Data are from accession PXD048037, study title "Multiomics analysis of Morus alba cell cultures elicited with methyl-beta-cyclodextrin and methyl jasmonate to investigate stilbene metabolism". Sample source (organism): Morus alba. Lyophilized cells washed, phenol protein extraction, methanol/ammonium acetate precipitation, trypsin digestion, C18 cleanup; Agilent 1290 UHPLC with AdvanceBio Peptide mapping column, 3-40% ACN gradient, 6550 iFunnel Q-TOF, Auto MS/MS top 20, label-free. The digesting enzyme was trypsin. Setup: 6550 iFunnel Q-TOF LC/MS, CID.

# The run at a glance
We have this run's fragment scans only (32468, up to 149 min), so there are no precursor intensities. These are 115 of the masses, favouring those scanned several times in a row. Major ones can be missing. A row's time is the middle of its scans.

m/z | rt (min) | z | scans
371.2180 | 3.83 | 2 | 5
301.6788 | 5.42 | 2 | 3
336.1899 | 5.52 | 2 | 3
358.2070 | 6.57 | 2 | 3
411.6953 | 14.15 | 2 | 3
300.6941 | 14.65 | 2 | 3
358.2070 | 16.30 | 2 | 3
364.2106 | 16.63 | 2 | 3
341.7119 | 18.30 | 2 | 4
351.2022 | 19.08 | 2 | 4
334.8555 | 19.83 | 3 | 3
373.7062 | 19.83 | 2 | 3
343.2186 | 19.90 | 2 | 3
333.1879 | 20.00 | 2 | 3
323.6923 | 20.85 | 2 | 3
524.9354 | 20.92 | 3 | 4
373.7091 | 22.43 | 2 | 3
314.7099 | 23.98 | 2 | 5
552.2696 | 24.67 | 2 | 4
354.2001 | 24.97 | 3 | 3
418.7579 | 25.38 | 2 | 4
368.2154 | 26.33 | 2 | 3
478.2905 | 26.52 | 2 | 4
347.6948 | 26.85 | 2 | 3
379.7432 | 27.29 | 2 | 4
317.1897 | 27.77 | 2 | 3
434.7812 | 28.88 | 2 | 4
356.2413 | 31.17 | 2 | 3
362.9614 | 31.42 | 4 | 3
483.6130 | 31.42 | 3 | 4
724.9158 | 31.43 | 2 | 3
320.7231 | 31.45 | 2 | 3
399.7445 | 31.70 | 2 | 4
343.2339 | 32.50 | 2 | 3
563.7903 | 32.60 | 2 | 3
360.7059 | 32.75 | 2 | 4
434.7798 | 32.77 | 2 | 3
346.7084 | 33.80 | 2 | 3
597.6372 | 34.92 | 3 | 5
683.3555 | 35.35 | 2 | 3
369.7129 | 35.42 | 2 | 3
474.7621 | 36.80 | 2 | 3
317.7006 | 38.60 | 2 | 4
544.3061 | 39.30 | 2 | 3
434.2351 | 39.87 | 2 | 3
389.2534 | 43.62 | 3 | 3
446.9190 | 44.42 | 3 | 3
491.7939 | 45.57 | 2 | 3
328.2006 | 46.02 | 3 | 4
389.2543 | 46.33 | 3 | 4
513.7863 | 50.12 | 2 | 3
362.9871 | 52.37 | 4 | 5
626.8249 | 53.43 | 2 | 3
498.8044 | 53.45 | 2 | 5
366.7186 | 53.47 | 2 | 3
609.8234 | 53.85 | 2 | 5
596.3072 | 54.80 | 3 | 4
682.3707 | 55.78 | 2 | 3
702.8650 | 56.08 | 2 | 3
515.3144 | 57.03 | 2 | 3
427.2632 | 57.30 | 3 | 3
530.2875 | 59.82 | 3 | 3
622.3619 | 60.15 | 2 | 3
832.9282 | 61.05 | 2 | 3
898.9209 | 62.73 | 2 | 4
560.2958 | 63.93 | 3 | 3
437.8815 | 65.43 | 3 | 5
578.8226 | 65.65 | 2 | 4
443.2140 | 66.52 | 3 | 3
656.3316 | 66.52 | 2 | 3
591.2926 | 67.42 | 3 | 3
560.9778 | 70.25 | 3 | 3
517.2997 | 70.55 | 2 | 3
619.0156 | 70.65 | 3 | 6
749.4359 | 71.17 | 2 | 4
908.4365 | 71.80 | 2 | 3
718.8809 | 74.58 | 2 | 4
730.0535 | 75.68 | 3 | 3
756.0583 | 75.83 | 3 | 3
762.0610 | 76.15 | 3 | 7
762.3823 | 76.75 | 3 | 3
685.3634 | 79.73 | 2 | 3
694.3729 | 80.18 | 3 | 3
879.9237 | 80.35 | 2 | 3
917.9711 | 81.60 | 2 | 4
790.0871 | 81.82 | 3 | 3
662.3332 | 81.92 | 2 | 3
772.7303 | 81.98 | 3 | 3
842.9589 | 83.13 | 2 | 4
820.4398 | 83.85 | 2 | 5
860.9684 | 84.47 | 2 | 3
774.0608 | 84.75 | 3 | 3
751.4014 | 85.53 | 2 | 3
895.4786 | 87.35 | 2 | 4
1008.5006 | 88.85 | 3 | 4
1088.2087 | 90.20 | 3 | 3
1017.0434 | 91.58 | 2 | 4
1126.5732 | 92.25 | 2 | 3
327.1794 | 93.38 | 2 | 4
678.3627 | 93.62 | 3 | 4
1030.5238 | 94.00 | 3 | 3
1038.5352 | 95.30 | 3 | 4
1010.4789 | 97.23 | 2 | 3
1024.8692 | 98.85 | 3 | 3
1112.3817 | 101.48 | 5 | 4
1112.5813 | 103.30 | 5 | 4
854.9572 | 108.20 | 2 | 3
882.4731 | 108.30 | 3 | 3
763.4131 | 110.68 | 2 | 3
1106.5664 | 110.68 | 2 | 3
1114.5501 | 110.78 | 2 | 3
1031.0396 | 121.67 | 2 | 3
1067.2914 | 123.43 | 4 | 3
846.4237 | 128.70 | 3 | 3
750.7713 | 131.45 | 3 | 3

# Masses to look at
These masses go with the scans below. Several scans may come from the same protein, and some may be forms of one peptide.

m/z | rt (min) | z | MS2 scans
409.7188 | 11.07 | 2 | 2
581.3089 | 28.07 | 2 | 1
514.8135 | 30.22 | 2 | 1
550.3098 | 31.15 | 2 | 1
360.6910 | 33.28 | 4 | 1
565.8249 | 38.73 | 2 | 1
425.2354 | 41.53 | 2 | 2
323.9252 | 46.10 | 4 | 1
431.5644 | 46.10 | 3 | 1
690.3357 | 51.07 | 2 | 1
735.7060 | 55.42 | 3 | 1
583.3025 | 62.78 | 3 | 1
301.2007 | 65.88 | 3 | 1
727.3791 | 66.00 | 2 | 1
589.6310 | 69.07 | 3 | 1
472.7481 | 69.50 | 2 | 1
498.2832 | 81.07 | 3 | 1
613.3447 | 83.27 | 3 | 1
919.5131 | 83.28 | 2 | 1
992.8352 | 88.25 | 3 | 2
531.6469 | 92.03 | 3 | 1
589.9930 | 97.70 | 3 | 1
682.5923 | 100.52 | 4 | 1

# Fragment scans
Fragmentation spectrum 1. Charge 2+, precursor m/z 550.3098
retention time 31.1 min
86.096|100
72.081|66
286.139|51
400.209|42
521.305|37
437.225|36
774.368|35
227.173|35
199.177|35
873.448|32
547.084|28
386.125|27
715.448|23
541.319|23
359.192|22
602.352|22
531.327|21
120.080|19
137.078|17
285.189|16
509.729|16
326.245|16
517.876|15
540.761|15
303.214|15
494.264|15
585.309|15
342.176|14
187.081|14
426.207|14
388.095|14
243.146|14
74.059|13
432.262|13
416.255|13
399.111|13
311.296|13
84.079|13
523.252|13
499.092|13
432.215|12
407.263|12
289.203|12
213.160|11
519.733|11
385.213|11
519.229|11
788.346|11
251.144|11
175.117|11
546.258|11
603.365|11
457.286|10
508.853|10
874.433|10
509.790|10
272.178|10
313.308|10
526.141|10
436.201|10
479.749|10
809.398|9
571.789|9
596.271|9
Call: ILVVENGEAR (0.99)
Annotated peaks: 72.081 Imm-V, 86.096 Imm-L/I, 175.117 y(1), 199.177 a(2), 227.173 b(2), 326.245 b(3), 432.215 y(4), 437.225 y(8)(2+), 546.258 y(5), 774.368 y(7), 873.448 y(8)

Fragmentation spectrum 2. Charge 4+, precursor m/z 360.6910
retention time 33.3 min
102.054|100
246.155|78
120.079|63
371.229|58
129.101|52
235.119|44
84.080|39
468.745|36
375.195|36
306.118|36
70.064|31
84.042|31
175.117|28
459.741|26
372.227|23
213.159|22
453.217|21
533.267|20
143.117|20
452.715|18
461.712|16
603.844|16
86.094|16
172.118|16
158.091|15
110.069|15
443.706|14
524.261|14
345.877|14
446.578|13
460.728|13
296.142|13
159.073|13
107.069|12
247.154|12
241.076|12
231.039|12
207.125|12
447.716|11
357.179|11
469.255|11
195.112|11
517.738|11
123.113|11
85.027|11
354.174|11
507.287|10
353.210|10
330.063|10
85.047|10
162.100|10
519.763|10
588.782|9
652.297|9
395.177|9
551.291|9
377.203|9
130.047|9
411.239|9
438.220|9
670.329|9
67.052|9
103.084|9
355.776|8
Call: KIEFPHPSEEAR (0.90)
Annotated peaks: 70.064 Imm-P, 84.080 Imm-K-17, 86.094 Imm-L/I, 102.054 Imm-E, 110.069 Imm-H, 120.079 Imm-F, 158.091 y(1)-17, 175.117 y(1), 246.155 y(2), 296.142 y(5)(2+), 353.210 b(3)-18, 357.179 y(9)(3+), 371.229 b(3), 375.195 y(3), 452.715 y(8)-18(2+), 453.217 y(8)-17(2+), 459.741 b(8)-18(2+), 461.712 y(8)(2+), 468.745 b(8)(2+), 524.261 b(9)-18(2+), 533.267 b(9)(2+), 588.782 b(10)-18(2+)

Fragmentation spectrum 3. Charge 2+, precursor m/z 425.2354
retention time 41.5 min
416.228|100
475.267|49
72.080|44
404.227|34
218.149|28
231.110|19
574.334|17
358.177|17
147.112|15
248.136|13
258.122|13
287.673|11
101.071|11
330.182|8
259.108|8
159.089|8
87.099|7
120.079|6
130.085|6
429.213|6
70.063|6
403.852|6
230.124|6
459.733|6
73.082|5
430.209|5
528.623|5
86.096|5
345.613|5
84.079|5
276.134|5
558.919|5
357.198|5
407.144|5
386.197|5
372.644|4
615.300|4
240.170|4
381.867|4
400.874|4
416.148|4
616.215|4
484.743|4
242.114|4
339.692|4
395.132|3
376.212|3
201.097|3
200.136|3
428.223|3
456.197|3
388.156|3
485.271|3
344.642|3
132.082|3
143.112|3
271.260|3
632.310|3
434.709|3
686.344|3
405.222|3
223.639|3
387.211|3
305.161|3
Call: QFVAWAK (0.99)
Annotated peaks: 72.080 Imm-V, 73.082 Imm-V isotope, 84.079 Imm-K-17, 101.071 a(1), 120.079 Imm-F, 130.085 y(1)-17, 147.112 y(1), 218.149 y(2), 248.136 a(2), 258.122 b(2)-18, 259.108 b(2)-17, 276.134 b(2), 287.673 y(5)(2+), 357.198 b(3)-18, 358.177 b(3)-17, 404.227 y(3), 416.228 precursor-18(2+), 428.223 b(4)-18, 429.213 b(4)-17, 475.267 y(4), 574.334 y(5), 615.300 b(5)-17, 632.310 b(5)

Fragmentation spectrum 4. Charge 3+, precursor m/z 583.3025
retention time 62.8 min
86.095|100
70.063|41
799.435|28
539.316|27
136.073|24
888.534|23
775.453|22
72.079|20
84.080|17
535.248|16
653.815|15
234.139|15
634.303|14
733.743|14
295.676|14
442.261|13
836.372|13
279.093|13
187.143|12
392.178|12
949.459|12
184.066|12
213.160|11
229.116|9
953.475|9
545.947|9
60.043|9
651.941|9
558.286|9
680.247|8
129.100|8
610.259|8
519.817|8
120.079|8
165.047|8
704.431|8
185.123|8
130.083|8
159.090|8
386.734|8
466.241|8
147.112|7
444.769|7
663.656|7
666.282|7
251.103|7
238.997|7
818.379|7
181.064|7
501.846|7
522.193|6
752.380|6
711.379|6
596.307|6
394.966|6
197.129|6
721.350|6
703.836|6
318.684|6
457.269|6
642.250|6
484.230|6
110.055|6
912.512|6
Call: KLAEPPYLDSVDWSK (0.99)
Annotated peaks: 60.043 Imm-S, 70.063 Imm-P, 72.079 Imm-V, 84.080 Imm-K-17, 86.095 Imm-L/I, 130.083 y(1)-17, 136.073 Imm-Y, 147.112 y(1), 159.090 Imm-W, 229.116 internal-LD, 234.139 y(2), 318.684 b(6)(2+), 392.178 internal-YLD, 442.261 b(4), 535.248 y(4), 539.316 b(5), 653.815 y(11)(2+), 721.350 y(6), 799.435 b(7), 836.372 y(7), 912.512 b(8), 949.459 y(8)

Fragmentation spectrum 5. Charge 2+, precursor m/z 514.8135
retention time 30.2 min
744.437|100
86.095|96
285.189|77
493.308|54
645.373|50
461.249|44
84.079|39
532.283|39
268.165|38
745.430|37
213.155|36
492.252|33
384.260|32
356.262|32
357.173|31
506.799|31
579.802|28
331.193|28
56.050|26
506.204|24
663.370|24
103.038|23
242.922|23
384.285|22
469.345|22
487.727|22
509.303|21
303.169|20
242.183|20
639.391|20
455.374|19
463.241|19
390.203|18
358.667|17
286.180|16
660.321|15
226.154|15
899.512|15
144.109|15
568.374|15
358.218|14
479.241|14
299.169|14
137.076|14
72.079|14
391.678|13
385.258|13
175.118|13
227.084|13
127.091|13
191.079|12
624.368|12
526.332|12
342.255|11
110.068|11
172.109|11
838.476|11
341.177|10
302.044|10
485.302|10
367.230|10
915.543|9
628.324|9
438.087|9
Call: IK[Carbamyl]VIAATNR (0.90)
Annotated peaks: 72.079 Imm-V, 86.095 Imm-L/I, 175.118 y(1), 268.165 b(2)-17, 285.189 b(2), 356.262 a(3), 367.230 b(3)-17, 384.260 b(3), 390.203 y(3), 461.249 y(4), 532.283 y(5), 568.374 b(5), 645.373 y(6), 744.437 y(7), 915.543 y(8)

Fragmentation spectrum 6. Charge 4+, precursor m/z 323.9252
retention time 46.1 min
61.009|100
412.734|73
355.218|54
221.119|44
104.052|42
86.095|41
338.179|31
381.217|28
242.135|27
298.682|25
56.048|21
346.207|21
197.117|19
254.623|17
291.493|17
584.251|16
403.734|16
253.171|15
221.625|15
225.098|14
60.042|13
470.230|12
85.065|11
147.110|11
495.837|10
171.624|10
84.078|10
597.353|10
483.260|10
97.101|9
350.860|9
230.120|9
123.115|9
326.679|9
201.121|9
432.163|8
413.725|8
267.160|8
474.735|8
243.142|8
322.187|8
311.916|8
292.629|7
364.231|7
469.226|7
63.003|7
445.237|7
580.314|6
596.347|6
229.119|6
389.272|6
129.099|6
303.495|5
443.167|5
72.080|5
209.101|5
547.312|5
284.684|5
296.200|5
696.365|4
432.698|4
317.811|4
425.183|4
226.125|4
Call: SHLMDLLHAQK (0.99)
Annotated peaks: 86.095 Imm-L/I, 104.052 Imm-M, 201.121 internal-DL-28, 209.101 internal-HA, 225.098 b(2), 229.119 internal-DL, 242.135 y(4)(2+), 292.629 b(5)(2+), 298.682 y(5)(2+), 322.187 internal-LHA, 338.179 b(3), 346.207 y(3), 355.218 y(6)(2+), 364.231 internal-LLH, 403.734 y(7)-18(2+), 412.734 y(7)(2+), 469.226 b(4), 483.260 y(4), 584.251 b(5), 596.347 y(5)

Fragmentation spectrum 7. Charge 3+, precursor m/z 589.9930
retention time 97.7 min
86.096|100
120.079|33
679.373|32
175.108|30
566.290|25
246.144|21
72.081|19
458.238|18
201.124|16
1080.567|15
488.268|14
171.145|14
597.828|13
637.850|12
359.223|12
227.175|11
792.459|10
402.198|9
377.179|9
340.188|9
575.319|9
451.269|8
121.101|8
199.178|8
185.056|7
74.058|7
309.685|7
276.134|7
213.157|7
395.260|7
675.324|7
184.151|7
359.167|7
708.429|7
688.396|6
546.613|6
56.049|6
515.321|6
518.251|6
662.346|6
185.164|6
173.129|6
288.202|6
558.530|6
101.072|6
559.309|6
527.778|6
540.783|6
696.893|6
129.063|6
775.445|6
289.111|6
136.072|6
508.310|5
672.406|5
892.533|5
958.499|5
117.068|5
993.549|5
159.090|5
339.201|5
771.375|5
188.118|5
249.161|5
Call: GAFTVVLSGGSLIDYLR (0.99)
Annotated peaks: 72.081 Imm-V, 86.096 Imm-L/I, 101.072 a(2), 120.079 Imm-F, 173.129 internal-TV-28, 199.178 internal-LI-28, 201.124 internal-TV, 227.175 internal-LI, 276.134 b(3), 288.202 y(2), 289.111 internal-SGGS, 340.188 y(5)(2+), 359.167 b(4)-18, 377.179 b(4), 451.269 y(3), 458.238 b(5)-18, 488.268 y(9)-18(2+), 540.783 y(10)(2+), 566.290 y(4), 575.319 b(6), 637.850 y(12)-18(2+), 662.346 y(5)-17, 679.373 y(5), 688.396 b(7), 775.445 b(8), 792.459 y(6), 958.499 b(11)-18, 993.549 y(9), 1080.567 y(10)

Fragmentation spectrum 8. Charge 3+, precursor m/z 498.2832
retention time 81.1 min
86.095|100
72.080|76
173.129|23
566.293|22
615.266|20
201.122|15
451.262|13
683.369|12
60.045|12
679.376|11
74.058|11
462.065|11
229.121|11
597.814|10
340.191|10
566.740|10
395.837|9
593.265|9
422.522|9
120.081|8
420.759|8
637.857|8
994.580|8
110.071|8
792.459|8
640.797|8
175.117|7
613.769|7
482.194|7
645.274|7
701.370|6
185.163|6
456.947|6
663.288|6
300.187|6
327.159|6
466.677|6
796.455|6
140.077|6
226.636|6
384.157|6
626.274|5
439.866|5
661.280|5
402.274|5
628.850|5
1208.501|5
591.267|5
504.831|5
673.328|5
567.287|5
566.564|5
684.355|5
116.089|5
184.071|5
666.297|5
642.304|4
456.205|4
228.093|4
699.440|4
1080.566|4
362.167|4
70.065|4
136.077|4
Against scan 7, this peptide measures about 275.13 Da lighter. Shared peaks include that scan's y(3), y(4), y(5), y(5)(2+), y(6) and y(10). Shifted by that mass: that scan's b(6) to 300.187 (b(3) here).
Call: TVVLSGGSLIDYLR (0.99)
Annotated peaks: 60.045 Imm-S, 72.080 Imm-V, 74.058 a(1), 86.095 Imm-L/I, 136.077 Imm-Y, 173.129 a(2), 175.117 y(1), 201.122 b(2), 300.187 b(3), 340.191 y(5)(2+), 451.262 y(3), 566.293 y(4), 637.857 y(12)-18(2+), 679.376 y(5), 683.369 b(8)-18, 701.370 b(8), 792.459 y(6), 796.455 b(9)-18, 1080.566 y(10)

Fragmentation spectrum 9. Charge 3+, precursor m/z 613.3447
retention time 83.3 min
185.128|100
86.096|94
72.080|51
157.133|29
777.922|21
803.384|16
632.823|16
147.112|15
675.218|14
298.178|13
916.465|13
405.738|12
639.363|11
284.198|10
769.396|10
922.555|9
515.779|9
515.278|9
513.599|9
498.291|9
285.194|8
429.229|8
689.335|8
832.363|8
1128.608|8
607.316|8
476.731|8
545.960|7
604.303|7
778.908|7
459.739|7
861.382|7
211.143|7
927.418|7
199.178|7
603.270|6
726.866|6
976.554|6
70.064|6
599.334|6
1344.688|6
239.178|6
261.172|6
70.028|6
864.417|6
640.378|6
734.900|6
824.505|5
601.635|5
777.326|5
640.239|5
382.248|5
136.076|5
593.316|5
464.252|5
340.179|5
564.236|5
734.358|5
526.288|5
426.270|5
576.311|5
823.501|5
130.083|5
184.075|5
Call: ALVPLSEVLINNGELEK (0.99)
Annotated peaks: 70.064 Imm-P, 72.080 Imm-V, 86.096 Imm-L/I, 130.083 y(1)-17, 147.112 y(1), 157.133 a(2), 185.128 b(2), 211.143 internal-PL, 284.198 b(3), 429.229 internal-LSEV, 515.278 y(9)(2+), 515.779 y(9)(2+) isotope, 639.363 internal-PLSEVL, 689.335 y(6), 769.396 y(14)-17(2+), 777.922 y(14)(2+), 803.384 y(7), 916.465 y(8), 922.555 b(9), 1128.608 y(10), 1344.688 y(12)

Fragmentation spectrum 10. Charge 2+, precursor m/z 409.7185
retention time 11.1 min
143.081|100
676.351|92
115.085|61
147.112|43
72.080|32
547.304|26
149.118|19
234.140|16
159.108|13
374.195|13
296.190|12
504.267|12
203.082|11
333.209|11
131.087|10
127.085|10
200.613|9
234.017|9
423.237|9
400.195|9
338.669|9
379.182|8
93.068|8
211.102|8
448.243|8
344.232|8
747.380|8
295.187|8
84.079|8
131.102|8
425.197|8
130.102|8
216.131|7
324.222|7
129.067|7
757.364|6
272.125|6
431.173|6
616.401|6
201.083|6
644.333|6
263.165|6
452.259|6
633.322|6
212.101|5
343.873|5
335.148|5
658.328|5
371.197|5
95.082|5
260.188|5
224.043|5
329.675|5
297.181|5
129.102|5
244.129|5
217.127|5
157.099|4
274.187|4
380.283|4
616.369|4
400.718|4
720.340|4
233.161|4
Call: AAEVDVSK (0.99)
Annotated peaks: 72.080 Imm-V, 115.085 a(2), 129.102 y(1)-18, 143.081 b(2), 147.112 y(1), 216.131 y(2)-18, 234.140 y(2), 244.129 a(3), 272.125 b(3), 329.675 y(6)-18(2+), 333.209 y(3), 371.197 b(4), 374.195 y(7)(2+), 400.718 precursor-18(2+), 448.243 y(4), 547.304 y(5), 658.328 y(6)-18, 676.351 y(6), 747.380 y(7)

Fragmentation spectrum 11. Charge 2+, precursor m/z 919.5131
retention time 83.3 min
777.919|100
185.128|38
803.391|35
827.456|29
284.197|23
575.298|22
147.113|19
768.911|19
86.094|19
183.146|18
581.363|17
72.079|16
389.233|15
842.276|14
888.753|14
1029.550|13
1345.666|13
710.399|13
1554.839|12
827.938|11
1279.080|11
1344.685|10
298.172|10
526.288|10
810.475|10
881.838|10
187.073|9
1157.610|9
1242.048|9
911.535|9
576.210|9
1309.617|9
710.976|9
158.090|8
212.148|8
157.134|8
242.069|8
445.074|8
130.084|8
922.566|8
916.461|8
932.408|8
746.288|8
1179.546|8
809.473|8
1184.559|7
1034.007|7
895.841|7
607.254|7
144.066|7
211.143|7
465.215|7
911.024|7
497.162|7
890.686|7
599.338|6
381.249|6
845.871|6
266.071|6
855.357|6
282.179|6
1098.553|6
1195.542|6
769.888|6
The same neutral mass as scan 9, at another charge and at about the same time. The peaks in common include scan 9's b(2), b(3), b(9), y(1), y(7), y(8), y(12) and y(14)(2+).
Call: ALVPLSEVLINNGELEK (0.99)
Annotated peaks: 72.079 Imm-V, 86.094 Imm-L/I, 130.084 y(1)-17, 147.113 y(1), 157.134 a(2), 183.146 internal-PL-28, 185.128 b(2), 211.143 internal-PL, 284.197 b(3), 298.172 internal-PLS, 381.249 b(4), 389.233 y(3), 526.288 internal-PLSEV, 575.298 y(5), 581.363 b(6), 710.399 b(7), 768.911 y(14)-18(2+), 777.919 y(14)(2+), 803.391 y(7), 809.473 b(8), 827.456 y(15)(2+), 916.461 y(8), 922.566 b(9), 1029.550 y(9), 1344.685 y(12), 1554.839 y(14)

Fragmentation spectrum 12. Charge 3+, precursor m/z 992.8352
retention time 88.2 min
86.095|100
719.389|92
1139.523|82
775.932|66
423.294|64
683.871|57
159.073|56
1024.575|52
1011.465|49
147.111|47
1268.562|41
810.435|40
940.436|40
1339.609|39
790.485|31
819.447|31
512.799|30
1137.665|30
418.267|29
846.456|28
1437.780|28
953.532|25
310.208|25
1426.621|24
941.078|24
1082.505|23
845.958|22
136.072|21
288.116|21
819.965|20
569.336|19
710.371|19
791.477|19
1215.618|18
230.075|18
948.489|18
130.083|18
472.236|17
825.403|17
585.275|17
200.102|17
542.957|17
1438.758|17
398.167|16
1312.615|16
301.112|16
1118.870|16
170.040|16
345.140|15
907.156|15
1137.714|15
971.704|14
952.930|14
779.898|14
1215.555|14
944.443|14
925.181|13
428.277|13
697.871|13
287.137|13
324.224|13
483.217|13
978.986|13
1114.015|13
Call: VPILPGNVYAINDALSAEGAADDYETGLK (0.98)
Annotated peaks: 86.095 Imm-L/I, 147.111 y(1), 200.102 internal-GAA, 301.112 internal-NDA, 310.208 b(3), 345.140 internal-SAEG, 418.267 y(4), 423.294 b(4), 710.371 y(6), 790.485 b(8), 825.403 y(7), 940.436 y(8), 953.532 b(9), 1011.465 y(9), 1024.575 b(10), 1082.505 y(10), 1137.665 b(11), 1139.523 y(11), 1268.562 y(12), 1339.609 y(13), 1426.621 y(14), 1437.780 b(14)

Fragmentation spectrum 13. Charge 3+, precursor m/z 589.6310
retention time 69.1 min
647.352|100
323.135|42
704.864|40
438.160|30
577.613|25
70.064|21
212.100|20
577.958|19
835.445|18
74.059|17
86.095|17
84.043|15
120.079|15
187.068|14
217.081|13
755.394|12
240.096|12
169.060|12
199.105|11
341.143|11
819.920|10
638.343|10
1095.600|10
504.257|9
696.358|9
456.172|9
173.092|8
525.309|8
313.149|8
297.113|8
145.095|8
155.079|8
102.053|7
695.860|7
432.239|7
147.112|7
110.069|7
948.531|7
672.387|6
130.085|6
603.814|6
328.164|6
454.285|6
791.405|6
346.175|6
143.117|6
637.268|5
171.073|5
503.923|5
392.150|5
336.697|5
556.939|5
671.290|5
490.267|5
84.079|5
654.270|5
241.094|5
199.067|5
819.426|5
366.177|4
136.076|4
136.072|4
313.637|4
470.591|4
Call: EGATDPTFIYFAHGLK (0.99)
Annotated peaks: 70.064 Imm-P, 74.059 y(1)(2+), 84.043 Imm-E-18, 86.095 Imm-L/I, 110.069 Imm-H, 120.079 Imm-F, 130.085 y(1)-17, 136.076 Imm-Y, 147.112 y(1), 169.060 b(2)-18, 173.092 internal-AT, 187.068 b(2), 199.105 internal-PT, 217.081 internal-TD, 240.096 b(3)-18, 328.164 internal-PTF-18, 336.697 y(6)(2+), 341.143 b(4)-18, 346.175 internal-PTF, 454.285 y(4), 456.172 b(5)-18, 525.309 y(5), 638.343 y(11)-18(2+), 647.352 y(11)(2+), 654.270 b(7)-18, 672.387 y(6), 695.860 y(12)-18(2+), 696.358 y(12)-17(2+), 704.864 y(12)(2+), 755.394 y(13)(2+), 819.426 y(15)(2+), 835.445 y(7), 948.531 y(8), 1095.600 y(9)

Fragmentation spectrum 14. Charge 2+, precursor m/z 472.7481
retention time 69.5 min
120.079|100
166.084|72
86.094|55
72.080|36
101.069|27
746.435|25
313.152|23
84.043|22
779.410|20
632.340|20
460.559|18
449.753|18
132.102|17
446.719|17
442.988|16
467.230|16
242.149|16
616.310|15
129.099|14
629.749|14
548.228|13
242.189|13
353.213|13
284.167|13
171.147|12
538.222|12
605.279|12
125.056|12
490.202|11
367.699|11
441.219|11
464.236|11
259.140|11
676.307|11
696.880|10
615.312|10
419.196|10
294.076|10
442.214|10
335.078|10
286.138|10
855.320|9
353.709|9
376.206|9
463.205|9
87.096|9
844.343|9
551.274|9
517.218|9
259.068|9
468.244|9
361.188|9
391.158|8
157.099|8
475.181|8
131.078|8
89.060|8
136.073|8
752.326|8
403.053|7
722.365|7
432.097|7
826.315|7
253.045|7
Call: LKDFQFF (0.80)
Annotated peaks: 84.043 Imm-Q-17, 86.094 Imm-L/I, 87.096 Imm-L/I isotope, 120.079 Imm-F, 166.084 y(1), 242.189 b(2), 313.152 y(2), 441.219 y(3), 464.236 precursor-17(2+), 615.312 b(5)-17, 632.340 b(5), 779.410 b(6)

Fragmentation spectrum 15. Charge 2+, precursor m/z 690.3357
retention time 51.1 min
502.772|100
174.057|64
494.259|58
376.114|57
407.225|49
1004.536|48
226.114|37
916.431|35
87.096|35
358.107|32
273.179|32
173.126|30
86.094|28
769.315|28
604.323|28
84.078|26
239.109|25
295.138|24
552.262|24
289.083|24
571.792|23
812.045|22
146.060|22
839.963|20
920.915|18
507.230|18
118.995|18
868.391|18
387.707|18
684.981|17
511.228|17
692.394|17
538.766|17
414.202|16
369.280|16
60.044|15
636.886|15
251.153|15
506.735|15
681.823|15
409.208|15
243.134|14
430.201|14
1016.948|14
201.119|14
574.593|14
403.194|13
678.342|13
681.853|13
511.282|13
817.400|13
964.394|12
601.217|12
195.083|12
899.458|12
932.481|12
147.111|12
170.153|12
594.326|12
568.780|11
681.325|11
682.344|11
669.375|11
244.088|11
Call: [Acetyl]-MDSPQSVVSPYK (0.90)
Annotated peaks: 60.044 Imm-S, 146.060 a(1), 147.111 y(1), 174.057 b(1), 289.083 b(2), 358.107 b(3)-18, 376.114 b(3), 407.225 y(3), 494.259 y(4), 502.772 y(9)(2+), 511.282 internal-PQSVV, 601.217 b(5), 681.325 precursor-18(2+), 681.823 precursor-18(2+) isotope, 692.394 y(6), 769.315 b(7)-18, 868.391 b(8)-18, 1004.536 y(9)

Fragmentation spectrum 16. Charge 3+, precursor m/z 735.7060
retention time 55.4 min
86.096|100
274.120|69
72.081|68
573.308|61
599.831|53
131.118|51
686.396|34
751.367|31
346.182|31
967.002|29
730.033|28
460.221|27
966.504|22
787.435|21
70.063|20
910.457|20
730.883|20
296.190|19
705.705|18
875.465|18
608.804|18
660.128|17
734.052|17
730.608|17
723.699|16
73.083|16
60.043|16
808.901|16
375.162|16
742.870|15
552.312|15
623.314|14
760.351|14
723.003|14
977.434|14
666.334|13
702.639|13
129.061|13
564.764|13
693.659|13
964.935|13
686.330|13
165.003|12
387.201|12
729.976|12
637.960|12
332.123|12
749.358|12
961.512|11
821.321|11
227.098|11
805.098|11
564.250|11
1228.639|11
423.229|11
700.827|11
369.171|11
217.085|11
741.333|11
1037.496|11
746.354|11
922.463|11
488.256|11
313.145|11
Call: IC[Carbamidomethyl]LTTDPDKTVSSTIINGGGR (0.90)
Annotated peaks: 70.063 Imm-P, 72.081 Imm-V, 86.096 Imm-L/I, 274.120 b(2), 346.182 y(4), 387.201 b(3), 460.221 y(5), 488.256 b(4), 564.764 b(10)-17(2+), 573.308 y(6), 666.334 b(12)(2+), 686.330 b(6)-18, 686.396 y(7), 700.827 b(13)-18(2+), 730.033 precursor-17(3+), 751.367 b(14)-18(2+), 787.435 y(8), 808.901 y(16)(2+), 961.512 y(10), 966.504 y(19)(2+), 967.002 y(19)(2+) isotope, 1037.496 y(20)-18(2+)

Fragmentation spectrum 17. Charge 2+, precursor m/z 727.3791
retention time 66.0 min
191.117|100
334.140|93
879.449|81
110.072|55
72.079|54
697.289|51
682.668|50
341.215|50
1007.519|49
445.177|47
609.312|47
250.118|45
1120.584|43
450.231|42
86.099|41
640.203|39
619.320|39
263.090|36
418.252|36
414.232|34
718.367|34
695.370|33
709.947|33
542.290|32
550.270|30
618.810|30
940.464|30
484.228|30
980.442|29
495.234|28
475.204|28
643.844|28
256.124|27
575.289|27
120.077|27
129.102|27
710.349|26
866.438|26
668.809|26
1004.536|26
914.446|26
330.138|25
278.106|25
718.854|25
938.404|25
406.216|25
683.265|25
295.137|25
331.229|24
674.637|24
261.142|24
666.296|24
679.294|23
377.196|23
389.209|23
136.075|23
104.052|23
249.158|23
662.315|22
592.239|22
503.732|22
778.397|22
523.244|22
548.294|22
Call: AFDLQTSSWSALK (0.90)
Annotated peaks: 86.099 Imm-L/I, 120.077 Imm-F, 129.102 y(1)-18, 191.117 a(2), 331.229 y(3), 334.140 b(3), 575.289 b(5), 609.312 y(11)-18(2+), 718.367 precursor-18(2+), 718.854 precursor-17(2+), 778.397 y(7), 879.449 y(8), 1007.519 y(9), 1120.584 y(10)

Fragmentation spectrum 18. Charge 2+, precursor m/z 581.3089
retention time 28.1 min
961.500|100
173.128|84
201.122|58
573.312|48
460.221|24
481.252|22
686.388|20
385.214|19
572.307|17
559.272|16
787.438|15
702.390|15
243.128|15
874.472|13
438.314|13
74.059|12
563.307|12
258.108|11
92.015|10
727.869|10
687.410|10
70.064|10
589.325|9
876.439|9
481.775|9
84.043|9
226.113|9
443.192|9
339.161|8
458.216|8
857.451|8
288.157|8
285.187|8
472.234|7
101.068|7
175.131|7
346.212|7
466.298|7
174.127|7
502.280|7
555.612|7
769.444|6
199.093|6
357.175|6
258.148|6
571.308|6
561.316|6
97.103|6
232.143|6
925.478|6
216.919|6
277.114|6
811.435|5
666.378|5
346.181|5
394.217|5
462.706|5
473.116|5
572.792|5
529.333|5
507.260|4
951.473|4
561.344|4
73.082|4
Against scan 16, the neutral mass is about 1043.49 Da lighter. The peaks in common include scan 16's y(4), y(5), y(6), y(7), y(8) and y(10).
Call: TVSSTIINGGGR (0.90)
Annotated peaks: 74.059 a(1), 173.128 a(2), 201.122 b(2), 232.143 y(2), 288.157 b(3), 346.181 y(4), 357.175 b(4)-18, 385.214 y(8)-18(2+), 394.217 y(8)(2+), 443.192 y(5)-17, 458.216 b(5)-18, 460.221 y(5), 481.252 y(10)(2+), 571.308 b(6)-18, 572.307 precursor-18(2+), 572.792 precursor-17(2+), 573.312 y(6), 589.325 b(6), 686.388 y(7), 702.390 b(7), 769.444 y(8)-18, 787.438 y(8), 857.451 y(9)-17, 874.472 y(9), 961.500 y(10)

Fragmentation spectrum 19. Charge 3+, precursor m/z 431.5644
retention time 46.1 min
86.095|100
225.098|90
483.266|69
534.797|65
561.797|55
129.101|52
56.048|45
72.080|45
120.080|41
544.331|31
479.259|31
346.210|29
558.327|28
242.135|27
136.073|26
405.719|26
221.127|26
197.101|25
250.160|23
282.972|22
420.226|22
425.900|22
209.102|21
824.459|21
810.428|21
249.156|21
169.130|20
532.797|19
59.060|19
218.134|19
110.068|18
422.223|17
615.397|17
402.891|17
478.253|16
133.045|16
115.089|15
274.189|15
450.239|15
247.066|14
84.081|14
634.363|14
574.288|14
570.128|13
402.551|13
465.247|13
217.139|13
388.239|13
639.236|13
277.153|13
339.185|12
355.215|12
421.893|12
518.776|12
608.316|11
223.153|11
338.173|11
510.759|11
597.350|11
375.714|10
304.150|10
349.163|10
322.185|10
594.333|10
The same neutral mass as scan 6, at another charge and at about the same time. Shared peaks include that scan's b(2), y(3), y(4), y(4)(2+) and y(6)(2+).
Call: SHLMDLLHAQK (0.99)
Annotated peaks: 84.081 Imm-K-17, 86.095 Imm-L/I, 129.101 y(1)-18, 197.101 a(2), 225.098 b(2), 242.135 y(4)(2+), 322.185 internal-LHA, 346.210 y(3), 355.215 y(6)(2+), 402.551 y(10)(3+), 405.719 b(7)(2+), 478.253 y(8)(2+), 479.259 internal-DLLH, 483.266 y(4), 534.797 y(9)(2+), 810.428 b(7), 824.459 y(7)

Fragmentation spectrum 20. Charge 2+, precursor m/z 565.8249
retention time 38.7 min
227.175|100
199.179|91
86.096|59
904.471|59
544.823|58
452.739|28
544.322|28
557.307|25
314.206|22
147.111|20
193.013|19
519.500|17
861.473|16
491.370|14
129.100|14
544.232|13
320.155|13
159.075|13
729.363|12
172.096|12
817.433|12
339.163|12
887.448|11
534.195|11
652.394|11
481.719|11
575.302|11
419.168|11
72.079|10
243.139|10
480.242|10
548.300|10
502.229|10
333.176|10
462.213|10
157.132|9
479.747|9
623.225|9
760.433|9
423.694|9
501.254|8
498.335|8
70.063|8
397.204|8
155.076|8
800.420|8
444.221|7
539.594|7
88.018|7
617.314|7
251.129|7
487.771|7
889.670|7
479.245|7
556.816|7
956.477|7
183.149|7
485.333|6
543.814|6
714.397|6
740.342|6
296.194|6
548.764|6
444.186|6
Call: LLSAK[Carbamyl]LEGEK (0.85)
Annotated peaks: 86.096 Imm-L/I, 147.111 y(1), 159.075 internal-SA, 199.179 a(2), 227.175 b(2), 296.194 b(3)-18, 314.206 b(3), 333.176 y(3), 444.221 y(8)-17(2+), 452.739 y(8)(2+), 462.213 y(4), 556.816 precursor-18(2+), 557.307 precursor-17(2+), 575.302 y(5), 652.394 b(6)-17, 800.420 y(7)-17, 817.433 y(7), 887.448 y(8)-17, 904.471 y(8)

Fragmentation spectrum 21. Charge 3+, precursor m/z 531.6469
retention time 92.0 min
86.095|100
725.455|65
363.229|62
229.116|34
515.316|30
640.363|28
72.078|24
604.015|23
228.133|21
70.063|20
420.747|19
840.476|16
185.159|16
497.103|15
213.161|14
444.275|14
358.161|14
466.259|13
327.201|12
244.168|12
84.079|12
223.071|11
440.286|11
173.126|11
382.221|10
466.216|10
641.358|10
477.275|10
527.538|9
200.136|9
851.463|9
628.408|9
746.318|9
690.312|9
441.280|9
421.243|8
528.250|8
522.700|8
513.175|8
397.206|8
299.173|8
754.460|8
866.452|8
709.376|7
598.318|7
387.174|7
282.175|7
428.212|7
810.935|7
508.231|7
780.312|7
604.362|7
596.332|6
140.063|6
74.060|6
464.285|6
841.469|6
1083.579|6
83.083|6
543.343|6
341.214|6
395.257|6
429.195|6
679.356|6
Call: LVNLAEIDPLASLPK (0.99)
Annotated peaks: 70.063 Imm-P, 72.078 Imm-V, 74.060 y(1)(2+), 86.095 Imm-L/I, 213.161 b(2), 228.133 internal-NL, 229.116 internal-ID, 244.168 y(2), 299.173 internal-NLA, 327.201 b(3), 358.161 internal-EID, 363.229 y(7)(2+), 397.206 internal-DPLA, 420.747 y(8)(2+), 428.212 internal-NLAE, 429.195 internal-AEID, 440.286 b(4), 444.275 y(4), 515.316 y(5), 628.408 y(6), 640.363 b(6), 725.455 y(7), 840.476 y(8), 851.463 b(8)-17

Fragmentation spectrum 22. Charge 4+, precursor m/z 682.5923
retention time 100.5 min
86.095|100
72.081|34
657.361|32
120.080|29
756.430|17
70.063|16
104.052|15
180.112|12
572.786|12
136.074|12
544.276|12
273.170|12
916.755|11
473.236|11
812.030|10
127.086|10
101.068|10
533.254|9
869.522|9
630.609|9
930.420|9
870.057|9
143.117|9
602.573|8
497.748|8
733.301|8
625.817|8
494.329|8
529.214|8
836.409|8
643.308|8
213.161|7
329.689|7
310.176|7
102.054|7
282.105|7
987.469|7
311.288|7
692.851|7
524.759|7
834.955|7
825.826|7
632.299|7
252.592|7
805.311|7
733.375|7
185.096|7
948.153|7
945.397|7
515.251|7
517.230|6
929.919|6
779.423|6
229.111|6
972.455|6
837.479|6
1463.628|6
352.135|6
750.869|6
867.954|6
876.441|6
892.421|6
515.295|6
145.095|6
Call: LKDFQFFVGESMADDAGLVLAYYK (0.90)
Annotated peaks: 72.081 Imm-V, 86.095 Imm-L/I, 102.054 Imm-E, 104.052 Imm-M, 120.080 Imm-F, 136.074 Imm-Y, 213.161 internal-LV, 310.176 y(2), 473.236 y(3), 544.276 y(4), 657.361 y(5), 750.869 b(13)(2+), 756.430 y(6), 869.522 y(7), 929.919 b(17)(2+), 930.420 b(17)(2+) isotope

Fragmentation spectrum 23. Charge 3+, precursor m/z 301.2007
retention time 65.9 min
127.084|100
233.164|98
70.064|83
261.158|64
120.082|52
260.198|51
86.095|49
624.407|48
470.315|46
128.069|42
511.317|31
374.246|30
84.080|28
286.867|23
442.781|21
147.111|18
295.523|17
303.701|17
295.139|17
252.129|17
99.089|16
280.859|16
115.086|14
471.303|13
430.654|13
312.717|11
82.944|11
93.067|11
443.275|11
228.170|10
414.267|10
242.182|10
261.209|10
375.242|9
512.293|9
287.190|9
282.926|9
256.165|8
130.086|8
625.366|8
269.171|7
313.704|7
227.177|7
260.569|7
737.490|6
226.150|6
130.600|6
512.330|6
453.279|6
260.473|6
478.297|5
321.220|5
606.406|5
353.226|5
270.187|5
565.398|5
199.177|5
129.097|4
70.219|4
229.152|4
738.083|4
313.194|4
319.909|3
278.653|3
Call: FLLPK[Carbamyl]LK (0.90)
Annotated peaks: 70.064 Imm-P, 84.080 Imm-K-17, 86.095 Imm-L/I, 120.082 Imm-F, 130.086 y(1)-17, 130.600 y(2)(2+), 147.111 y(1), 233.164 a(2), 256.165 y(4)-17(2+), 260.198 y(2), 261.158 b(2), 295.523 precursor-17(3+), 313.194 b(5)-17(2+), 321.220 y(5)(2+), 374.246 b(3), 414.267 y(3)-17, 453.279 b(4)-18, 471.303 b(4), 511.317 y(4)-17, 624.407 y(5)-17, 625.366 b(5)-17, 737.490 y(6)-17

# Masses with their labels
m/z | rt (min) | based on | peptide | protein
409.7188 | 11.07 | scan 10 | AAEVDVSK | VWFA domain-containing protein (W9R5A0)
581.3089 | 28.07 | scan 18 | TVSSTIINGGGR | C2 domain-containing protein (W9RCA0)
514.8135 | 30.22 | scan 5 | IK[Carbamyl]VIAATNR | 26S protease regulatory subunit 6A-A-like protein (W9RKL9)
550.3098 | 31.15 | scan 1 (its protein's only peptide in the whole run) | ILVVENGEAR | Interferon-related developmental regulator N-terminal domain-containing protein (W9R123) (rests on one peptide)
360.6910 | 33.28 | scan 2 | KIEFPHPSEEAR | 26S protease regulatory subunit 6A-A-like protein (W9RKL9)
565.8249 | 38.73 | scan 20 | LLSAK[Carbamyl]LEGEK | Translationally-controlled tumor protein homolog (W9RVE9)
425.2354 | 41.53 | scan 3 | QFVAWAK | Translationally-controlled tumor protein homolog (W9RVE9)
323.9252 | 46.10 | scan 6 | SHLMDLLHAQK | RNA helicase (W9REH8)
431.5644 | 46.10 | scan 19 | SHLMDLLHAQK | RNA helicase (W9REH8)
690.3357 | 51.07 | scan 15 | [Acetyl]-MDSPQSVVSPYK | C2 domain-containing protein (W9RCA0)
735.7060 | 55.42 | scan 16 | IC[Carbamidomethyl]LTTDPDKTVSSTIINGGGR | C2 domain-containing protein (W9RCA0)
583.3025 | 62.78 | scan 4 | KLAEPPYLDSVDWSK | Probable 6-phosphogluconolactonase (W9QUG6)
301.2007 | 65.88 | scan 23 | FLLPK[Carbamyl]LK | Translationally-controlled tumor protein homolog (W9RVE9)
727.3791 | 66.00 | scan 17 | AFDLQTSSWSALK | Acyl-CoA-binding domain-containing protein 4 (W9QRU3)
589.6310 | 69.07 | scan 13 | EGATDPTFIYFAHGLK | Translationally-controlled tumor protein homolog (W9RVE9)
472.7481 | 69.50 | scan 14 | LKDFQFF (uncertain) | Translationally-controlled tumor protein homolog (W9RVE9), if the peptide is right
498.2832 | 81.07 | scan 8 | TVVLSGGSLIDYLR | Probable 6-phosphogluconolactonase (W9QUG6)
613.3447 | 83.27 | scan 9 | ALVPLSEVLINNGELEK | C2 domain-containing protein (W9RCA0)
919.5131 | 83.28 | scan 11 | ALVPLSEVLINNGELEK | C2 domain-containing protein (W9RCA0)
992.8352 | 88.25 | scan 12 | VPILPGNVYAINDALSAEGAADDYETGLK | Probable 6-phosphogluconolactonase (W9QUG6)
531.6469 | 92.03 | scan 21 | LVNLAEIDPLASLPK | U2 small nuclear ribonucleoprotein A (W9S9M5)
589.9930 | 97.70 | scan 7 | GAFTVVLSGGSLIDYLR | Probable 6-phosphogluconolactonase (W9QUG6)
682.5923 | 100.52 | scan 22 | LKDFQFFVGESMADDAGLVLAYYK | Translationally-controlled tumor protein homolog (W9RVE9)

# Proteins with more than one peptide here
- Scans 2 and 5: 2 peptides of 26S protease regulatory subunit 6A-A-like protein (L484_000857, W9RKL9, Morus notabilis). These scans cover residues 68-76 and 93-104 of its 181 residues.
- Scans 3, 13, 20, 22 and 23: 5 peptides of Translationally-controlled tumor protein homolog (L484_023512, W9RVE9, Morus notabilis). These scans cover residues 86-92, 97-106 and 120-164 of its 168 residues. Scan 14 may belong here too.
- Scans 4, 7, 8 and 12: 4 peptides of Probable 6-phosphogluconolactonase (L484_001657, W9QUG6, Morus notabilis). These scans cover residues 108-139 and 170-198 of its 323 residues.
- Scans 9, 11, 15, 16 and 18: 4 peptides of C2 domain-containing protein (L484_009515, W9RCA0, Morus notabilis). These scans cover residues 1-12, 84-104 and 145-161 of its 445 residues.